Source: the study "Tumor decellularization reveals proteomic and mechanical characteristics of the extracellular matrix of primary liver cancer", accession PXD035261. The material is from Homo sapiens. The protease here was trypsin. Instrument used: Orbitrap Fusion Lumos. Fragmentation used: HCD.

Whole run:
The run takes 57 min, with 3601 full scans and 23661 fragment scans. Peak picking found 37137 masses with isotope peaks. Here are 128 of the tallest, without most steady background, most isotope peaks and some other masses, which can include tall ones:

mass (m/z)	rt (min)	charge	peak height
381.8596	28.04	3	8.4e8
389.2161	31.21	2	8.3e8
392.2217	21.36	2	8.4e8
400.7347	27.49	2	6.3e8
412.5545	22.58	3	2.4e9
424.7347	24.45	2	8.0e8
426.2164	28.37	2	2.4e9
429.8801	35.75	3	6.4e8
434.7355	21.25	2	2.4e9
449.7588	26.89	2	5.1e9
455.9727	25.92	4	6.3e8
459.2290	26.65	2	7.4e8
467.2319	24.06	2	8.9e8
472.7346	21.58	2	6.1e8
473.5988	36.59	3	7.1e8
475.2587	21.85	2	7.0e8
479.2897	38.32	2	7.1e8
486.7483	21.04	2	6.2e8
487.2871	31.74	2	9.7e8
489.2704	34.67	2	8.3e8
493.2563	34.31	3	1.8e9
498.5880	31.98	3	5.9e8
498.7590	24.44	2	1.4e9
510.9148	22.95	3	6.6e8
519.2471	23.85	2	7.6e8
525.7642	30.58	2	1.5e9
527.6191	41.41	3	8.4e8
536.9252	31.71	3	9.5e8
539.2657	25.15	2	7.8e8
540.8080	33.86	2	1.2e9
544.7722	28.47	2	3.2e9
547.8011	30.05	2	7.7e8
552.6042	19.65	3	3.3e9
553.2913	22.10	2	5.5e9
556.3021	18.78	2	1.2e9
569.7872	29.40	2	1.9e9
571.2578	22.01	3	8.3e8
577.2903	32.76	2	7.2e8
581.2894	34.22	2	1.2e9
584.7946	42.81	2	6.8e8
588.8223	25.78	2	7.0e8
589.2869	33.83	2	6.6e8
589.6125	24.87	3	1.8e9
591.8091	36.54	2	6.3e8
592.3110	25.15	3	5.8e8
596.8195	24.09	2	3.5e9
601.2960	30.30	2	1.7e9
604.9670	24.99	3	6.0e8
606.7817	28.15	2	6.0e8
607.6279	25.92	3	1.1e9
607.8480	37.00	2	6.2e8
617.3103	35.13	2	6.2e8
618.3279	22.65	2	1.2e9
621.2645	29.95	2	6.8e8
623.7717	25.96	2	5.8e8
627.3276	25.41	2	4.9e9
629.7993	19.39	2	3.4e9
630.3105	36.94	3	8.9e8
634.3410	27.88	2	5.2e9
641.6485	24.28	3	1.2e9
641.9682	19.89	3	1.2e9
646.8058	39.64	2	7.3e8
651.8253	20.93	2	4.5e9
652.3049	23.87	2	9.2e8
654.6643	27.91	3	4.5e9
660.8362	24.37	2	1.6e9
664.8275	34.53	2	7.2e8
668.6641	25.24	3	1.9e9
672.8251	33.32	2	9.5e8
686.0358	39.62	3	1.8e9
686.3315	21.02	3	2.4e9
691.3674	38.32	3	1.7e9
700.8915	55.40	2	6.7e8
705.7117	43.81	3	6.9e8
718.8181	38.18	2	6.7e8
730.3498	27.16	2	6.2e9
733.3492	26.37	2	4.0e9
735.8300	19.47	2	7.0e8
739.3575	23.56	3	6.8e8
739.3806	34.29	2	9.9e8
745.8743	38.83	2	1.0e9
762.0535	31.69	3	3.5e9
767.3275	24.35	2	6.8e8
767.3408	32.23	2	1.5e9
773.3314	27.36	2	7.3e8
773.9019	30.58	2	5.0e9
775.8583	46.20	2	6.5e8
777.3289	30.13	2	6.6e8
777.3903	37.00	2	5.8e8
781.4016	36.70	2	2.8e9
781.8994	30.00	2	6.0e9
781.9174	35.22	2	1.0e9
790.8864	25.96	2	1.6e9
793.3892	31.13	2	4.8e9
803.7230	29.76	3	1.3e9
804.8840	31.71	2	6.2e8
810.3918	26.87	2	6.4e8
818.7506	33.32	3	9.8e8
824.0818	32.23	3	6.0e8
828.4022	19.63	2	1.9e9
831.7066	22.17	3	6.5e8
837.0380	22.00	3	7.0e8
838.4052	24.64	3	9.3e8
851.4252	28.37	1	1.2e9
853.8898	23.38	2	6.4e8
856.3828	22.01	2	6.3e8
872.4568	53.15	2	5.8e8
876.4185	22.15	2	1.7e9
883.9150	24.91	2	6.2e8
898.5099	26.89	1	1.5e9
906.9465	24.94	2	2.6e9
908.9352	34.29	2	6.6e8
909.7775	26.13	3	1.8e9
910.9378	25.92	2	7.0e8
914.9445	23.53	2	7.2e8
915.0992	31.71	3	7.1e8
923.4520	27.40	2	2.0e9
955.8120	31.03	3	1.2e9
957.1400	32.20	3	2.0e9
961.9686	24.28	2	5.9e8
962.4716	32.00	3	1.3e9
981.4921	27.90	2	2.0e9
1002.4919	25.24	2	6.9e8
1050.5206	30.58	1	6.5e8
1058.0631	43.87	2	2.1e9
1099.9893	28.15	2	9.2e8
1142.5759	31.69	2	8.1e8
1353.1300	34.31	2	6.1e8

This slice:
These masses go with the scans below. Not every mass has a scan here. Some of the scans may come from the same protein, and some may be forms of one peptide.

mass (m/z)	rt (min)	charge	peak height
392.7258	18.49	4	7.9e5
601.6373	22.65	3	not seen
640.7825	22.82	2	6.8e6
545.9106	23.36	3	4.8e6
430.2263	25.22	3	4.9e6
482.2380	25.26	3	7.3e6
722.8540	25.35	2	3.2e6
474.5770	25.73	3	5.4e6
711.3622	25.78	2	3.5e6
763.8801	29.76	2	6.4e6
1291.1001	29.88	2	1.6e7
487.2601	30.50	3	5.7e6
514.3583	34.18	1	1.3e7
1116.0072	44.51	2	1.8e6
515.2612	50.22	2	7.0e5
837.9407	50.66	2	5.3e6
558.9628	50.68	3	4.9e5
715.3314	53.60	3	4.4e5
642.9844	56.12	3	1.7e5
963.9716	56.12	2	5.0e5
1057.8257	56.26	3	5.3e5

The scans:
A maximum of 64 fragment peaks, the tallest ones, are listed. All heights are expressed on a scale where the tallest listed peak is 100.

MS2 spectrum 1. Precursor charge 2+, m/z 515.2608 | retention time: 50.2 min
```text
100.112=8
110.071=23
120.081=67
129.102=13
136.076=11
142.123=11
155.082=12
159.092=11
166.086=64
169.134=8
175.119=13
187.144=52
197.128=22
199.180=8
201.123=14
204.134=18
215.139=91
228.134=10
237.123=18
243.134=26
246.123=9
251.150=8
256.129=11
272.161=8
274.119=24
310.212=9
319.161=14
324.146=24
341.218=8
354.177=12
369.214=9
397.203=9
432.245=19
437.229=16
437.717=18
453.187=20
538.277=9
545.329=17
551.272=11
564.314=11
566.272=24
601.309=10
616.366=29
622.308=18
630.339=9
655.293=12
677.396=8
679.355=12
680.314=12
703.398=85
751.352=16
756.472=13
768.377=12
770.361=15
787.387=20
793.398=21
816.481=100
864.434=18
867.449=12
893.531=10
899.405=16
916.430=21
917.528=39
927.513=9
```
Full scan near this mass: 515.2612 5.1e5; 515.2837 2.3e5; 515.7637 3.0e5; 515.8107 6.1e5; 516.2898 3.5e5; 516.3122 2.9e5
Sequence: IEWHLNAF
Certainty: near certain
Could also be: n/a
Assignments: [(215.139, "a(2)"), (120.081, "imm F"), (166.086, "y(1)"), (243.134, "b(2)"), (566.272, "b(4)"), (110.071, "imm H"), (793.398, "b(6)"), (916.430, "y(7)"), (787.387, "y(6)"), (453.187, "int(EWH)"), (237.123, "y(2)"), (864.434, "b(7)"), (437.229, "int(WHL)"), (899.405, "y(7)-NH3"), (770.361, "y(6)-NH3"), (679.355, "b(5)"), (551.272, "int(WHLN)"), (159.092, "imm W"), (601.309, "y(5)"), (397.203, "b(6)^2+"), (538.277, "a(4)")]

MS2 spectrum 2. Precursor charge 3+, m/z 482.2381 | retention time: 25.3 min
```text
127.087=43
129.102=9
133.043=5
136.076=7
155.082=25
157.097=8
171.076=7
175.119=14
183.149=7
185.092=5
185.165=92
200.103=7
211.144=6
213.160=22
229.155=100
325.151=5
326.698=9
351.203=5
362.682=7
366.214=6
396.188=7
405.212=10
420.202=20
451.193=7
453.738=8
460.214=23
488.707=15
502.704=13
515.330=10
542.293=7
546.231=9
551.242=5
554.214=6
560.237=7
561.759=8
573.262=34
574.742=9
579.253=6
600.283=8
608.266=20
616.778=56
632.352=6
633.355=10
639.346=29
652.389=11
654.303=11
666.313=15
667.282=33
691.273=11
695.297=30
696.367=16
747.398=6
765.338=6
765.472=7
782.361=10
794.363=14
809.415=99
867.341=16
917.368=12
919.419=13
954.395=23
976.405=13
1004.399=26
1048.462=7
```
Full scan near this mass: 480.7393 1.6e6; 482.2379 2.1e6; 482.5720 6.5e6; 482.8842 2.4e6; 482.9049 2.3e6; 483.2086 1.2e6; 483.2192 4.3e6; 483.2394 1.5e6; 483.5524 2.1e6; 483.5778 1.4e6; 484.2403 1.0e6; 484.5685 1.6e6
Sequence: LVSPEHQC(cam)QHPL
Certainty: near certain
Could also be: n/a
Assignments: [(229.155, "y(2)"), (185.165, "a(2)"), (616.778, "y(10)^2+"), (573.262, "y(9)^2+"), (460.214, "y(7)^2+"), (213.160, "b(2)"), (608.266, "y(10)-NH3^2+"), (666.313, "y(11)^2+"), (919.419, "y(7)"), (654.303, "y(5)"), (782.361, "y(6)"), (1048.462, "y(8)"), (451.193, "int(SPEH)"), (554.214, "int(HQC(cam)Q)"), (211.144, "y(2)-H2O"), (366.214, "y(3)"), (765.338, "y(6)-NH3"), (133.043, "imm C(cam)")]

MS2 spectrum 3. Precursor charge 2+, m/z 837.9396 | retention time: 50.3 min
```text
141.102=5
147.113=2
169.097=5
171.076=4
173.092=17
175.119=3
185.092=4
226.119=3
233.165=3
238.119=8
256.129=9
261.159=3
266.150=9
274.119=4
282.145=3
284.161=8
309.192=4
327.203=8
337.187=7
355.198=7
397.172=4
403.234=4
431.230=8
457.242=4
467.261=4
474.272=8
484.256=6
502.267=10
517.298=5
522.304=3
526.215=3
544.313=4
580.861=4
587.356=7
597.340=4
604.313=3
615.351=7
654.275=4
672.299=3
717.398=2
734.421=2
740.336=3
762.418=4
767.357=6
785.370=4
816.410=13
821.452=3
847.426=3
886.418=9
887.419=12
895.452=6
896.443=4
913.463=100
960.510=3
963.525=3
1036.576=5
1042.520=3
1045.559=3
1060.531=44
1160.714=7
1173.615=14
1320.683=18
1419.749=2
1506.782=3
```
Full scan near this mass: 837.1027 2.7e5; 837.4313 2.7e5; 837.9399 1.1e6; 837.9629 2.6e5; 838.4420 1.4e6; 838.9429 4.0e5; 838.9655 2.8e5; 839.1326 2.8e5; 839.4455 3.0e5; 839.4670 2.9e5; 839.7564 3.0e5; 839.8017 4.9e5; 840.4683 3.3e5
Sequence: APSVFIFPPSDEQLK
Certainty: near certain
Could also be: n/a
Assignments: [(913.463, "y(8)"), (1060.531, "y(9)"), (1320.683, "y(11)"), (1173.615, "y(10)"), (816.410, "y(7)"), (502.267, "b(5)"), (256.129, "b(3)"), (266.150, "int(PSV-H2O)"), (238.119, "b(3)-H2O"), (284.161, "int(PSV)"), (474.272, "a(5)"), (327.203, "a(4)"), (431.230, "int(PSVF)"), (337.187, "b(4)-H2O"), (355.198, "b(4)"), (615.351, "b(6)"), (587.356, "a(6)"), (895.452, "y(8)-H2O"), (484.256, "b(5)-H2O"), (169.097, "b(2)"), (517.298, "y(4)"), (141.102, "a(2)"), (654.275, "int(PPSDEQ)"), (185.092, "int(PS)"), (544.313, "int(PSVFI)"), (597.340, "b(6)-H2O"), (397.172, "int(PPSD)"), (896.443, "y(8)-NH3"), (762.418, "b(7)"), (261.159, "int(FI)"), (1506.782, "y(13)"), (1042.520, "y(9)-H2O"), (526.215, "int(PPSDE)"), (233.165, "int(FI-CO)"), (282.145, "int(PPS)"), (734.421, "a(7)"), (1419.749, "y(12)"), (147.113, "y(1)")]

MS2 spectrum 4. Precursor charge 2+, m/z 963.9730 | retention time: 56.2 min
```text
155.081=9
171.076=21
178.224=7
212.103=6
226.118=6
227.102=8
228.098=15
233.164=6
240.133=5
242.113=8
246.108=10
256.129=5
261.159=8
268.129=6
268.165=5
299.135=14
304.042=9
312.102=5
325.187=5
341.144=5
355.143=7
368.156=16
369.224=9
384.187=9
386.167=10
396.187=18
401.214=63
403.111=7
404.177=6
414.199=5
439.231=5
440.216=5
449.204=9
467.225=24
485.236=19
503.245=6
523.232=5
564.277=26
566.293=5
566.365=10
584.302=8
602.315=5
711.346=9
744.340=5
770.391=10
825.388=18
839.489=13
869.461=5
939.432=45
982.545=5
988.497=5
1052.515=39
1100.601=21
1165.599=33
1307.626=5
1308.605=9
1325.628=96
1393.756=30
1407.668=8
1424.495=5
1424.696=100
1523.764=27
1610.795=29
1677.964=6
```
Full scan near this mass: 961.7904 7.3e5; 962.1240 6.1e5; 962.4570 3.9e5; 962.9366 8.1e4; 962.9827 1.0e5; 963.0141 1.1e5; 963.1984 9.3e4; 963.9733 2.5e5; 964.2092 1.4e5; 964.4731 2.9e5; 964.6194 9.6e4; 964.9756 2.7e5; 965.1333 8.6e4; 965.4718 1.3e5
Sequence: SGTASVVC(cam)LLNNFYPRE
Certainty: near certain
Could also be: n/a
Assignments: [(1424.696, "y(11)"), (1325.628, "y(10)"), (401.214, "y(3)"), (939.432, "y(7)"), (1052.515, "y(8)"), (1165.599, "y(9)"), (1610.795, "y(13)"), (1523.764, "y(12)"), (564.277, "y(4)"), (485.236, "b(6)-H2O"), (825.388, "y(6)"), (228.098, "b(3)-H2O"), (299.135, "b(4)-H2O"), (386.167, "b(5)-H2O"), (246.108, "b(3)"), (711.346, "y(5)"), (1308.605, "y(10)-NH3"), (384.187, "y(3)-NH3"), (1407.668, "y(11)-NH3"), (584.302, "b(7)-H2O"), (404.177, "b(5)"), (503.245, "b(6)"), (744.340, "b(8)-H2O"), (1307.626, "y(10)-H2O"), (602.315, "b(7)")]

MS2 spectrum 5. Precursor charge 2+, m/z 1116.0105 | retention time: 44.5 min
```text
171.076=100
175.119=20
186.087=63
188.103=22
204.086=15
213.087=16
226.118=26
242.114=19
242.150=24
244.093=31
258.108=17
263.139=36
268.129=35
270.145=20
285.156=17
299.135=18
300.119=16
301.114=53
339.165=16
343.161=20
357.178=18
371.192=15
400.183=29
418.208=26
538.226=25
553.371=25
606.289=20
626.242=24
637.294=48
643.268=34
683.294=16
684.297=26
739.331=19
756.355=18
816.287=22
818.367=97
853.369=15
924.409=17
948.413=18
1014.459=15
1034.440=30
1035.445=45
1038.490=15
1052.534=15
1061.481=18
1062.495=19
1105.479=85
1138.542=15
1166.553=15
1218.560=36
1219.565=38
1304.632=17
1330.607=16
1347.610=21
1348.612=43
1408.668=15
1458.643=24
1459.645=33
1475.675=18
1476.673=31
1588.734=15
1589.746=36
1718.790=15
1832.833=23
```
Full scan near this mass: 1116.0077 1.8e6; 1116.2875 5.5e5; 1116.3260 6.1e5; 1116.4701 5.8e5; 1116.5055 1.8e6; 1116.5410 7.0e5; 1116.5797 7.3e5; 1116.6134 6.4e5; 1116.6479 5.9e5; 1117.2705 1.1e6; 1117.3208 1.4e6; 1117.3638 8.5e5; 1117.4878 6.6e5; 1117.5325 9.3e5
Sequence: NADVNELQEIASEPDSTHVY
Certainty: near certain
Could also be: n/a
Assignments: [(818.367, "y(7)"), (1105.479, "y(10)"), (186.087, "b(2)"), (301.114, "b(3)"), (637.294, "int(PDSTHV)"), (1219.565, "y(11) isotope"), (263.139, "y(2)-H2O"), (1218.560, "y(11)"), (643.268, "b(6)"), (1459.645, "y(13)-NH3 isotope"), (1476.673, "y(13) isotope"), (1034.440, "y(9)"), (400.183, "b(4)"), (418.208, "y(3)"), (538.226, "int(PDSTH)"), (626.242, "b(6)-NH3"), (1458.643, "y(13)-NH3"), (1347.610, "y(12)"), (343.161, "int(VNE)"), (606.289, "y(5)"), (739.331, "b(7)-NH3"), (357.178, "int(NEL)"), (756.355, "b(7)"), (1475.675, "y(13)"), (300.119, "int(PDS)"), (339.165, "int(NEL-H2O)"), (371.192, "int(ELQ)"), (1588.734, "y(14)"), (1014.459, "y(18)-H2O^2+")]

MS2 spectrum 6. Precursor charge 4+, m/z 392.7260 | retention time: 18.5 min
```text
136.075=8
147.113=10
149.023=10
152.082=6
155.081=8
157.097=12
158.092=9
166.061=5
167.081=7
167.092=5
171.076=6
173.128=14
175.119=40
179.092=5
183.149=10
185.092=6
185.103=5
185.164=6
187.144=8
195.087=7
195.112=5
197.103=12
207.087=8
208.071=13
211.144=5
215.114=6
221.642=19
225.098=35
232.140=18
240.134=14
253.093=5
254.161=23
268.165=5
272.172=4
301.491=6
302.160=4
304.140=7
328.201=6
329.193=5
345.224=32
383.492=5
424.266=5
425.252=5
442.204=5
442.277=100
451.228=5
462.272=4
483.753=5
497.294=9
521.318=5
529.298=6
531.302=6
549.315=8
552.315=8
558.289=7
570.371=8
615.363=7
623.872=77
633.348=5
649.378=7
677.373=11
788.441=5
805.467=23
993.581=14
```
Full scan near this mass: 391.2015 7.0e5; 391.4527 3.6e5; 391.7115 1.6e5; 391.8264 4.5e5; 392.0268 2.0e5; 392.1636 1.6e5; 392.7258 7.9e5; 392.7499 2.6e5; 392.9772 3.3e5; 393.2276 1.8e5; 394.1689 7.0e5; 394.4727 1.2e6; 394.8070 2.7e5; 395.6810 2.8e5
Sequence: PSHPRPPTQKPLGR
Certainty: near certain
Could also be: n/a
Assignments: [(442.277, "y(4)"), (623.872, "y(11)^2+"), (175.119, "y(1)"), (225.098, "int(SH)"), (345.224, "y(3)"), (254.161, "int(PR)"), (221.642, "y(4)^2+"), (232.140, "y(2)"), (993.581, "y(9)"), (197.103, "int(SH-CO)"), (157.097, "a(2)"), (677.373, "int(PRPPTQ)"), (183.149, "int(PL-CO)"), (158.092, "y(1)-NH3"), (497.294, "y(9)^2+"), (549.315, "int(PRPPT)"), (552.315, "int(PPTQK)"), (207.087, "int(SH-H2O)"), (570.371, "y(5)"), (615.363, "y(11)-NH3^2+"), (304.140, "b(3)-H2O"), (167.081, "b(2)-H2O"), (185.092, "b(2)"), (215.114, "y(2)-NH3"), (328.201, "y(3)-NH3"), (424.266, "y(4)-H2O"), (211.144, "int(PL)"), (425.252, "y(4)-NH3"), (268.165, "int(PLG)"), (195.112, "int(PP)")]

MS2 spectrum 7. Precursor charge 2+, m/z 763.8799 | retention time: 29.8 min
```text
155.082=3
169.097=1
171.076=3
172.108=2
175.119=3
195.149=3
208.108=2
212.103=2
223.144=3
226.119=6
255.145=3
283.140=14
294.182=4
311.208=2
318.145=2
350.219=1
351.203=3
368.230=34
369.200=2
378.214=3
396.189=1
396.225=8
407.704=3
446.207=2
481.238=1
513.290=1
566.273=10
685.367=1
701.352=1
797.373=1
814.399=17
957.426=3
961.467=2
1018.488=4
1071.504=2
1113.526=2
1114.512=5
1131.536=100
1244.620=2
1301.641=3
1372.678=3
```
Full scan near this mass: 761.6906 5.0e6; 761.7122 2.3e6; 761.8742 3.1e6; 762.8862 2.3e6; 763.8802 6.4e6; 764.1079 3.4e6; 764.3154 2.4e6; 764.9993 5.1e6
Sequence: GPAGIP(ox)GFP(ox)GM(ox)KGHR
Certainty: likely
Could also be: n/a
Assignments: [(1131.536, "y(10)"), (368.230, "a(5)"), (814.399, "y(7)"), (283.140, "b(4)"), (566.273, "y(10)^2+"), (396.225, "b(5)"), (226.119, "b(3)"), (1114.512, "y(10)-NH3"), (1018.488, "y(9)"), (255.145, "a(4)"), (155.082, "b(2)"), (171.076, "int(P(ox)G)"), (175.119, "y(1)"), (1301.641, "y(12)"), (1372.678, "y(13)"), (378.214, "b(5)-H2O"), (407.704, "y(7)^2+"), (369.200, "y(3)"), (318.145, "int(P(ox)GF)"), (961.467, "y(8)"), (208.108, "b(3)-H2O"), (1244.620, "y(11)"), (446.207, "int(P(ox)GM(ox)K)"), (797.373, "y(7)-NH3"), (481.238, "y(8)^2+"), (701.352, "y(6)"), (169.097, "int(PA)")]

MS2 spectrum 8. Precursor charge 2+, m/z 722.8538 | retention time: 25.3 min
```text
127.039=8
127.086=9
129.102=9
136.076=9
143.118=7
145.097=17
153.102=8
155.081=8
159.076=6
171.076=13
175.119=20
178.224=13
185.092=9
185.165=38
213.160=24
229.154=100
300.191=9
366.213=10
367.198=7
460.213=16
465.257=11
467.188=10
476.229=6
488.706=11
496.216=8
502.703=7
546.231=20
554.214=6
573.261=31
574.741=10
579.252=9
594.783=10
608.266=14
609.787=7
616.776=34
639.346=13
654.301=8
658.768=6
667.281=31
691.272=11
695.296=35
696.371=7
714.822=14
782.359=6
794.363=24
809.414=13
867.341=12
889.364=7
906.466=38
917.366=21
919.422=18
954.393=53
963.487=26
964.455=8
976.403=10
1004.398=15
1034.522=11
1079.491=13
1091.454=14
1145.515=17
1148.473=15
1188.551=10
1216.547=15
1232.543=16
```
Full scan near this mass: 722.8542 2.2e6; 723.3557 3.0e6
The same neutral mass as scan 2, at another charge and at about the same time. The peaks in common include that scan's y(2), y(3), y(5), y(6), y(7), y(7)^2+, y(9)^2+ and y(10)^2+.
Sequence: LVSPEHQC(cam)QHPL
Certainty: near certain
Could also be: n/a
Assignments: [(229.154, "y(2)"), (185.165, "a(2)"), (616.776, "y(10)^2+"), (573.261, "y(9)^2+"), (213.160, "b(2)"), (919.422, "y(7)"), (1145.515, "y(9)"), (1232.543, "y(10)"), (460.213, "y(7)^2+"), (1216.547, "b(10)"), (608.266, "y(10)-NH3^2+"), (1079.491, "b(9)"), (366.213, "y(3)"), (1188.551, "a(10)"), (300.191, "b(3)"), (654.301, "y(5)"), (554.214, "int(HQC(cam)Q)"), (782.359, "y(6)")]

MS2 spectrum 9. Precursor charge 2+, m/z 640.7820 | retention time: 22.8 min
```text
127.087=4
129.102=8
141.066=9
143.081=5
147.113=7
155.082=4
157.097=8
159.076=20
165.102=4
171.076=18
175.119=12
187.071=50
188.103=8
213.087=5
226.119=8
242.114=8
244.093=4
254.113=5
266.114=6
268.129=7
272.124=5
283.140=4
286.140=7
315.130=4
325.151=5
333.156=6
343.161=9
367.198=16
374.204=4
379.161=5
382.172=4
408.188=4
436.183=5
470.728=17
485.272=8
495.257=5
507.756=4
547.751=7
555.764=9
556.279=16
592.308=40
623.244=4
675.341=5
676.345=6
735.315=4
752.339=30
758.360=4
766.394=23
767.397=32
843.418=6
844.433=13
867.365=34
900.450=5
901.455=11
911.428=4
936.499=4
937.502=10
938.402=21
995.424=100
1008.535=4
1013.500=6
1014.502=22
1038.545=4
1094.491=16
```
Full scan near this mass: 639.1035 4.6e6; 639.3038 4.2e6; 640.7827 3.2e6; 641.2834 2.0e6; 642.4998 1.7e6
Sequence: GEVGADC(cam)PQGYK
Certainty: near certain
Could also be: n/a
Assignments: [(995.424, "y(9)"), (187.071, "b(2)"), (592.308, "y(5)"), (867.365, "y(7)"), (752.339, "y(6)"), (938.402, "y(8)"), (159.076, "a(2)"), (1094.491, "y(10)"), (367.198, "y(3)"), (343.161, "b(4)"), (129.102, "y(1)-H2O"), (157.097, "int(VG)"), (226.119, "int(PQ)"), (547.751, "y(10)^2+"), (147.113, "y(1)"), (268.129, "b(3)-H2O"), (286.140, "b(3)"), (495.257, "y(4)"), (325.151, "b(4)-H2O"), (244.093, "int(GAD)"), (283.140, "int(PQG)"), (735.315, "y(6)-NH3")]

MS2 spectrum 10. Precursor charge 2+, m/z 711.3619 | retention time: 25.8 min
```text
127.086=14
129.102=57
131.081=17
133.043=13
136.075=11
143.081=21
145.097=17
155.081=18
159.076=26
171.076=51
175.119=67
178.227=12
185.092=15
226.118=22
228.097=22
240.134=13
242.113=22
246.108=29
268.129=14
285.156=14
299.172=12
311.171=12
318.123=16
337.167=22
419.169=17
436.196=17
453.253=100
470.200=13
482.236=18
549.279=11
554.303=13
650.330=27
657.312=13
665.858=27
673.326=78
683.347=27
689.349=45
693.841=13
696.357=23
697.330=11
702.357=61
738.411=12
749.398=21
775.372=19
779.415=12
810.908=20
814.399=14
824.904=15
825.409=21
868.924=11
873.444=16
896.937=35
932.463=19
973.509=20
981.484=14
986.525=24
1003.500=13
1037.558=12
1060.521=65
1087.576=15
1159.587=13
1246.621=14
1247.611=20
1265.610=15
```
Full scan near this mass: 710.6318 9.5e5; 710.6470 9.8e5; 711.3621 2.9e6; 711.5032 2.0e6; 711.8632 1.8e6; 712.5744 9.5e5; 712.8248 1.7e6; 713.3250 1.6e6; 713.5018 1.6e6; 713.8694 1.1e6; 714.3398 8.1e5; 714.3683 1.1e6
Sequence: SASVGDRVTITC(cam)R
Certainty: near certain
Could also be: n/a
Assignments: [(453.253, "y(7)^2+"), (673.326, "b(7)"), (175.119, "y(1)"), (1060.521, "y(9)-NH3"), (702.357, "prec-H2O^2+"), (246.108, "b(3)"), (650.330, "y(5)"), (159.076, "b(2)"), (986.525, "b(10)"), (228.097, "b(3)-H2O"), (337.167, "b(7)^2+"), (749.398, "y(6)"), (1247.611, "b(12)"), (131.081, "a(2)"), (419.169, "y(3)-NH3"), (436.196, "y(3)"), (318.123, "y(2)-NH3"), (873.444, "b(9)"), (1087.576, "b(11)"), (1246.621, "y(11)-NH3"), (1159.587, "y(10)-NH3"), (133.043, "imm C(cam)"), (1003.500, "y(8)-NH3"), (549.279, "y(4)")]

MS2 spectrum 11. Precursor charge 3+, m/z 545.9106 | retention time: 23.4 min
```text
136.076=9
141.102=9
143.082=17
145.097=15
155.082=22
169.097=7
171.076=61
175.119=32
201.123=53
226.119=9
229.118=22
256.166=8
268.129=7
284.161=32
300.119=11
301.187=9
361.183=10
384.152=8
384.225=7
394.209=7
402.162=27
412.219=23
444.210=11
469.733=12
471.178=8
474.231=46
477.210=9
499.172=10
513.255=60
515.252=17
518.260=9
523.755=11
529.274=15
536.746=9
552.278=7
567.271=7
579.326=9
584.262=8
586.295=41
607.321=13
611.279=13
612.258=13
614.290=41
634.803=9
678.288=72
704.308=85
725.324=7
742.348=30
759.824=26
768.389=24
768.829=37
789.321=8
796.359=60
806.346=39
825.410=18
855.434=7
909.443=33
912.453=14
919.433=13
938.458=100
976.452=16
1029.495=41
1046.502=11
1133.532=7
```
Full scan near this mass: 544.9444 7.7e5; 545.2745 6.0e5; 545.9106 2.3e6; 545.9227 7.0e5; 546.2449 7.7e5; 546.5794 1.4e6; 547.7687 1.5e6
Sequence: VEGGC(cam)SHLGQSYADR
Certainty: near certain
Could also be: n/a
Assignments: [(704.308, "y(13)^2+"), (796.359, "y(7)"), (201.123, "a(2)"), (768.829, "y(14)^2+"), (909.443, "y(8)"), (175.119, "y(1)"), (759.824, "y(14)-H2O^2+"), (229.118, "b(2)"), (611.279, "y(5)"), (1046.502, "y(9)"), (523.755, "y(9)^2+"), (361.183, "y(3)"), (136.076, "imm Y"), (268.129, "b(3)-H2O"), (567.271, "y(10)^2+"), (1133.532, "y(10)")]

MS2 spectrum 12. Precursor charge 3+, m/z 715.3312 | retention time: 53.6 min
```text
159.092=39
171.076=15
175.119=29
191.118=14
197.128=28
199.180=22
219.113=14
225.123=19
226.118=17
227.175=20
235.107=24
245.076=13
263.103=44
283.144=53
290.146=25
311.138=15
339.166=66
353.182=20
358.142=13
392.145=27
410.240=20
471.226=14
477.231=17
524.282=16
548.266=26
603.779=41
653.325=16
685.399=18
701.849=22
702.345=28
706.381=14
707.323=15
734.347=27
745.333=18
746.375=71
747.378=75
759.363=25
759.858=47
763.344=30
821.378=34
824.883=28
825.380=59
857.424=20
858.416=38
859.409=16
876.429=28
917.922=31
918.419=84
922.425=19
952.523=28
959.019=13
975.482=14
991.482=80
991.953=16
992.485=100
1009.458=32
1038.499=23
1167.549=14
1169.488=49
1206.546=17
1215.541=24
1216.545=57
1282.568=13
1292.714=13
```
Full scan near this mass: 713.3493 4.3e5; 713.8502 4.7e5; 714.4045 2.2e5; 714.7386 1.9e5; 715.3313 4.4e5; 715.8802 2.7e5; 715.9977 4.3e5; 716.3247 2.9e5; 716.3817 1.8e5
Sequence: QLQMFDIVC(cam)STSWANTDK
Certainty: near certain
Could also be: n/a
Assignments: [(1169.488, "y(10)"), (159.092, "imm W"), (858.416, "b(7)-H2O"), (821.378, "y(7)"), (1009.458, "y(9)"), (763.344, "b(6)"), (876.429, "b(7)"), (734.347, "y(6)"), (548.266, "y(5)"), (353.182, "b(3)-NH3"), (922.425, "y(8)"), (225.123, "b(2)-NH3"), (745.333, "b(6)-H2O"), (477.231, "y(4)"), (859.409, "b(7)-NH3")]

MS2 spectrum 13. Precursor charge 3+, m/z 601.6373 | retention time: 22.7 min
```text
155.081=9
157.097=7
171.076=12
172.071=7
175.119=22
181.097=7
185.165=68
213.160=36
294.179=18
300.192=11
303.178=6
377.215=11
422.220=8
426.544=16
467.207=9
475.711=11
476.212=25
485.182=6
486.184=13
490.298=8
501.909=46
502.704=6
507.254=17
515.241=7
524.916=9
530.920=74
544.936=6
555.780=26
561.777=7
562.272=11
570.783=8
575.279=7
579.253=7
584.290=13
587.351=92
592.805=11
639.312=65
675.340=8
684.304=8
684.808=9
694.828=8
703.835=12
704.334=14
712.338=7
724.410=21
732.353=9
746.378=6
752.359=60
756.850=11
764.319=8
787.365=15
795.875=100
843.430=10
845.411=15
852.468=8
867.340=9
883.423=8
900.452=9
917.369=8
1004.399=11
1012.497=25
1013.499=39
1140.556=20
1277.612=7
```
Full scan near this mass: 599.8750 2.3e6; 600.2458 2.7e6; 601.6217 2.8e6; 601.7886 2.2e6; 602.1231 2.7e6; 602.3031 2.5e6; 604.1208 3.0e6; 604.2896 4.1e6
Against scan 8, the neutral mass is about 358.20 Da heavier. Shared peaks include that scan's b(2) and b(3). Shifted by that mass: scan 8's y(2) to 587.351 (y(5) here), y(3) to 724.410 (y(6) here), y(5) to 1012.497 (y(8) here), y(6) to 1140.556 (y(9) here), y(7) to 1277.612 (y(10) here).
Sequence: LVSPEHQC(cam)QHPLTTR
Certainty: near certain
Could also be: n/a
Assignments: [(795.875, "y(13)^2+"), (587.351, "y(5)"), (530.920, "y(13)^3+"), (185.165, "a(2)"), (639.312, "y(10)^2+"), (752.359, "y(12)^2+"), (501.909, "y(12)^3+"), (213.160, "b(2)"), (1012.497, "y(8)"), (175.119, "y(1)"), (724.410, "y(6)"), (1140.556, "y(9)"), (294.179, "y(5)^2+"), (787.365, "y(13)-NH3^2+"), (845.411, "y(14)^2+"), (704.334, "y(11)^2+ isotope"), (703.835, "y(11)^2+"), (377.215, "y(3)"), (300.192, "b(3)"), (562.272, "y(9)-NH3^2+"), (694.828, "y(11)-H2O^2+"), (852.468, "y(7)"), (570.783, "y(9)^2+"), (490.298, "y(4)"), (561.777, "y(9)-H2O^2+"), (1277.612, "y(10)")]

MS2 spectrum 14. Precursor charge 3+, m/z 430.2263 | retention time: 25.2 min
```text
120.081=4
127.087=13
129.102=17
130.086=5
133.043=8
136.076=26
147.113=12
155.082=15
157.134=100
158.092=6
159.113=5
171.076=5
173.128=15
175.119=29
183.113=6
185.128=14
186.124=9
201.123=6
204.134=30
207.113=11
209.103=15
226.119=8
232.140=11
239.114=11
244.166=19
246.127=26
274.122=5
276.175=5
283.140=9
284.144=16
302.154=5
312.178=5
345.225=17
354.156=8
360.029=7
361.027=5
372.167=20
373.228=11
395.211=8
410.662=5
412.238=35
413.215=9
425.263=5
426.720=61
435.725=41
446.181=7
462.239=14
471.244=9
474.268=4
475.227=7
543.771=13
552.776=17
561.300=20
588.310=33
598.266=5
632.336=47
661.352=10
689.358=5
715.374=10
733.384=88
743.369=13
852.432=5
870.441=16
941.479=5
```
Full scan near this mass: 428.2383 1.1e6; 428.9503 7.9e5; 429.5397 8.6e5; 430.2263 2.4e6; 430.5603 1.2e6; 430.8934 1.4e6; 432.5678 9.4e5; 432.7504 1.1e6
Sequence: AIYAHTASEGLR
Certainty: near certain
Could also be: n/a
Assignments: [(157.134, "a(2)"), (733.384, "y(7)"), (426.720, "y(8)-H2O^2+"), (632.336, "y(6)"), (435.725, "y(8)^2+"), (175.119, "y(1)"), (136.076, "imm Y"), (372.167, "int(YAH)"), (561.300, "y(5)"), (552.776, "y(10)^2+"), (345.225, "y(3)"), (870.441, "y(8)"), (209.103, "int(AH)"), (462.239, "y(9)-H2O^2+"), (185.128, "b(2)"), (543.771, "y(10)-H2O^2+"), (239.114, "int(HT)"), (715.374, "y(7)-H2O"), (471.244, "y(9)^2+"), (158.092, "y(1)-NH3"), (941.479, "y(9)"), (852.432, "y(8)-H2O"), (474.268, "y(4)")]

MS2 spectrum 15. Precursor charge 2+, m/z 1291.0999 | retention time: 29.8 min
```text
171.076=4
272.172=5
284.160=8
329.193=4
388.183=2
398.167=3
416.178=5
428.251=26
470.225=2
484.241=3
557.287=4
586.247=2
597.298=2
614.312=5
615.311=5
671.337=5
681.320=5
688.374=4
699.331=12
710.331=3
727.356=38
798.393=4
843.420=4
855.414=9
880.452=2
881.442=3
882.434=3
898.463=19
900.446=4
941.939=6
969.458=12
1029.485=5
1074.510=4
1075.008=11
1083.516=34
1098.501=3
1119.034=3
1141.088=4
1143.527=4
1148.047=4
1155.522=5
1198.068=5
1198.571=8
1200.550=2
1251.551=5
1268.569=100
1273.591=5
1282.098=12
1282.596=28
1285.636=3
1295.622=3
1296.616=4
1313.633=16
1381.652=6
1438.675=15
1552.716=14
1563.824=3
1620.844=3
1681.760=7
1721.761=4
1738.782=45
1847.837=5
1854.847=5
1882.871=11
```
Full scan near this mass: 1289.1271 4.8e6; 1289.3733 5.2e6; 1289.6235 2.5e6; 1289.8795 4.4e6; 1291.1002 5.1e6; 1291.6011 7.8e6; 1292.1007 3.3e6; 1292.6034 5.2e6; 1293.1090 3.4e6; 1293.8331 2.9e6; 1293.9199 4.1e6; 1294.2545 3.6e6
Sequence: unidentified

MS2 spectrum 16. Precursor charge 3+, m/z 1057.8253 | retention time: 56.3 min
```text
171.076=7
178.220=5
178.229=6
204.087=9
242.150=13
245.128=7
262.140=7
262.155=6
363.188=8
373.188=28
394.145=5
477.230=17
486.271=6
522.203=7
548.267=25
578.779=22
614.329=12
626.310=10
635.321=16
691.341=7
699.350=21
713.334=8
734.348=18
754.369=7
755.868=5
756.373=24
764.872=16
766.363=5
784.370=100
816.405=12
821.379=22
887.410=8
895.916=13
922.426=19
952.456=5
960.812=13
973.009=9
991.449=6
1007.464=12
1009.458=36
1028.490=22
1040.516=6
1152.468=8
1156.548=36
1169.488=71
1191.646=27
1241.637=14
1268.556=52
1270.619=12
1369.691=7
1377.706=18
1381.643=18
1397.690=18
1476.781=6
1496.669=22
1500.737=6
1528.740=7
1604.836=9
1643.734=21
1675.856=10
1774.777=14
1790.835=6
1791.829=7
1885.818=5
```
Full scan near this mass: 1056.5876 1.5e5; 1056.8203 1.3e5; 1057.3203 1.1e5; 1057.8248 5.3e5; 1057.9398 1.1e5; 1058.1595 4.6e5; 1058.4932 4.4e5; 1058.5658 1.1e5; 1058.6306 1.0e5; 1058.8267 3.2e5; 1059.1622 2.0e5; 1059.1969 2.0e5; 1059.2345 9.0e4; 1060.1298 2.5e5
Compared with scan 12, the neutral mass is about 1027.48 Da heavier. Recurring here: scan 12's y(4), y(5), y(6), y(7), y(8), y(9) and y(10). Moved by the same mass: scan 12's b(6) to 1790.835 (b(17) here).
Sequence: SRGPGGNSAPFQLQMFDIVC(cam)STSWANTDK
Certainty: near certain
Could also be: n/a
Assignments: [(784.370, "b(9)"), (1169.488, "y(10)"), (1268.556, "y(11)"), (1156.548, "b(12)"), (1009.458, "y(9)"), (373.188, "int(PFQ)"), (548.267, "y(5)"), (756.373, "a(9)"), (821.379, "y(7)"), (1028.490, "b(11)"), (1496.669, "y(13)"), (578.779, "b(12)^2+"), (699.350, "b(14)^2+"), (1643.734, "y(14)"), (922.426, "y(8)"), (1397.690, "b(14)"), (734.348, "y(6)"), (1381.643, "y(12)"), (477.230, "y(4)"), (764.872, "b(15)^2+"), (635.321, "b(13)^2+"), (1774.777, "y(15)"), (895.916, "b(17)^2+"), (242.150, "int(QL)"), (614.329, "int(PFQLQ)"), (713.334, "b(8)"), (363.188, "y(3)"), (887.410, "b(17)-NH3^2+"), (1152.468, "y(10)-NH3"), (1791.829, "b(17) isotope"), (262.140, "y(2)"), (245.128, "int(PF)"), (522.203, "int(QMFD)"), (1528.740, "b(15)"), (1369.691, "a(14)"), (991.449, "y(9)-H2O"), (486.271, "int(PFQL)"), (1500.737, "a(15)"), (1790.835, "b(17)"), (394.145, "int(MFD)"), (766.363, "b(9)-H2O"), (952.456, "b(18)^2+"), (755.868, "b(15)-H2O^2+"), (1885.818, "y(16)-NH3")]

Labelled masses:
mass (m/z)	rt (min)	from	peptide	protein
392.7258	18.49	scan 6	PSHPRPPTQKPLGR	LTBP3
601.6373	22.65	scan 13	LVSPEHQC(cam)QHPLTTR	LTBP3
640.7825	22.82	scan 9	GEVGADC(cam)PQGYK	LTBP3
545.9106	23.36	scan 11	VEGGC(cam)SHLGQSYADR	COL3A1
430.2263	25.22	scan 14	AIYAHTASEGLR	COL14A1
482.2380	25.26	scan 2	LVSPEHQC(cam)QHPL	LTBP3
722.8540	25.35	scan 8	LVSPEHQC(cam)QHPL	LTBP3
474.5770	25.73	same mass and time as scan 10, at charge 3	SASVGDRVTITC(cam)R	Immunoglobulin kappa light chain (P0DOX7) (or a close relative)
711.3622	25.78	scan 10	SASVGDRVTITC(cam)R	Immunoglobulin kappa light chain (P0DOX7) (or a close relative)
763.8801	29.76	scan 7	GPAGIP(ox)GFP(ox)GM(ox)KGHR (uncertain)	COL3A1, if the peptide is right
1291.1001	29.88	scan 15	no label	-
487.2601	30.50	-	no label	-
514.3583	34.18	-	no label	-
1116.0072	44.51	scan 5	NADVNELQEIASEPDSTHVY	COL14A1
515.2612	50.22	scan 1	IEWHLNAF	COL14A1
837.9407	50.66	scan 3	APSVFIFPPSDEQLK	Immunoglobulin kappa light chain (P0DOX7) (or a close relative)
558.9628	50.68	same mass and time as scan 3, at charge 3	APSVFIFPPSDEQLK	Immunoglobulin kappa light chain (P0DOX7) (or a close relative)
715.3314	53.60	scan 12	QLQMFDIVC(cam)STSWANTDK	COL14A1
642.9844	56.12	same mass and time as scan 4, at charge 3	SGTASVVC(cam)LLNNFYPRE	Immunoglobulin kappa light chain (P0DOX7) (or a close relative)
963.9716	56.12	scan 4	SGTASVVC(cam)LLNNFYPRE	Immunoglobulin kappa light chain (P0DOX7) (or a close relative)
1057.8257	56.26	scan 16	SRGPGGNSAPFQLQMFDIVC(cam)STSWANTDK	COL14A1

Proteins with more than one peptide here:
- Scans 1, 5, 12, 14 and 16: 5 peptides of Collagen alpha-1(XIV) chain (COL14A1, Q05707). These scans cover residues 208-215, 296-315, 424-435 and 1403-1431 of its 1796 residues.
- Scans 2, 6, 8, 9 and 13: 4 peptides of Latent-transforming growth factor beta-binding protein 3 (LTBP3, Q9NS15). These scans cover residues 265-278, 335-346 and 408-422 of its 1303 residues.
- Scans 3, 4 and 10: 3 peptides of Immunoglobulin kappa light chain (P0DOX7). These scans cover residues 12-24 and 112-143 of its 214 residues. Each could also come from a close relative.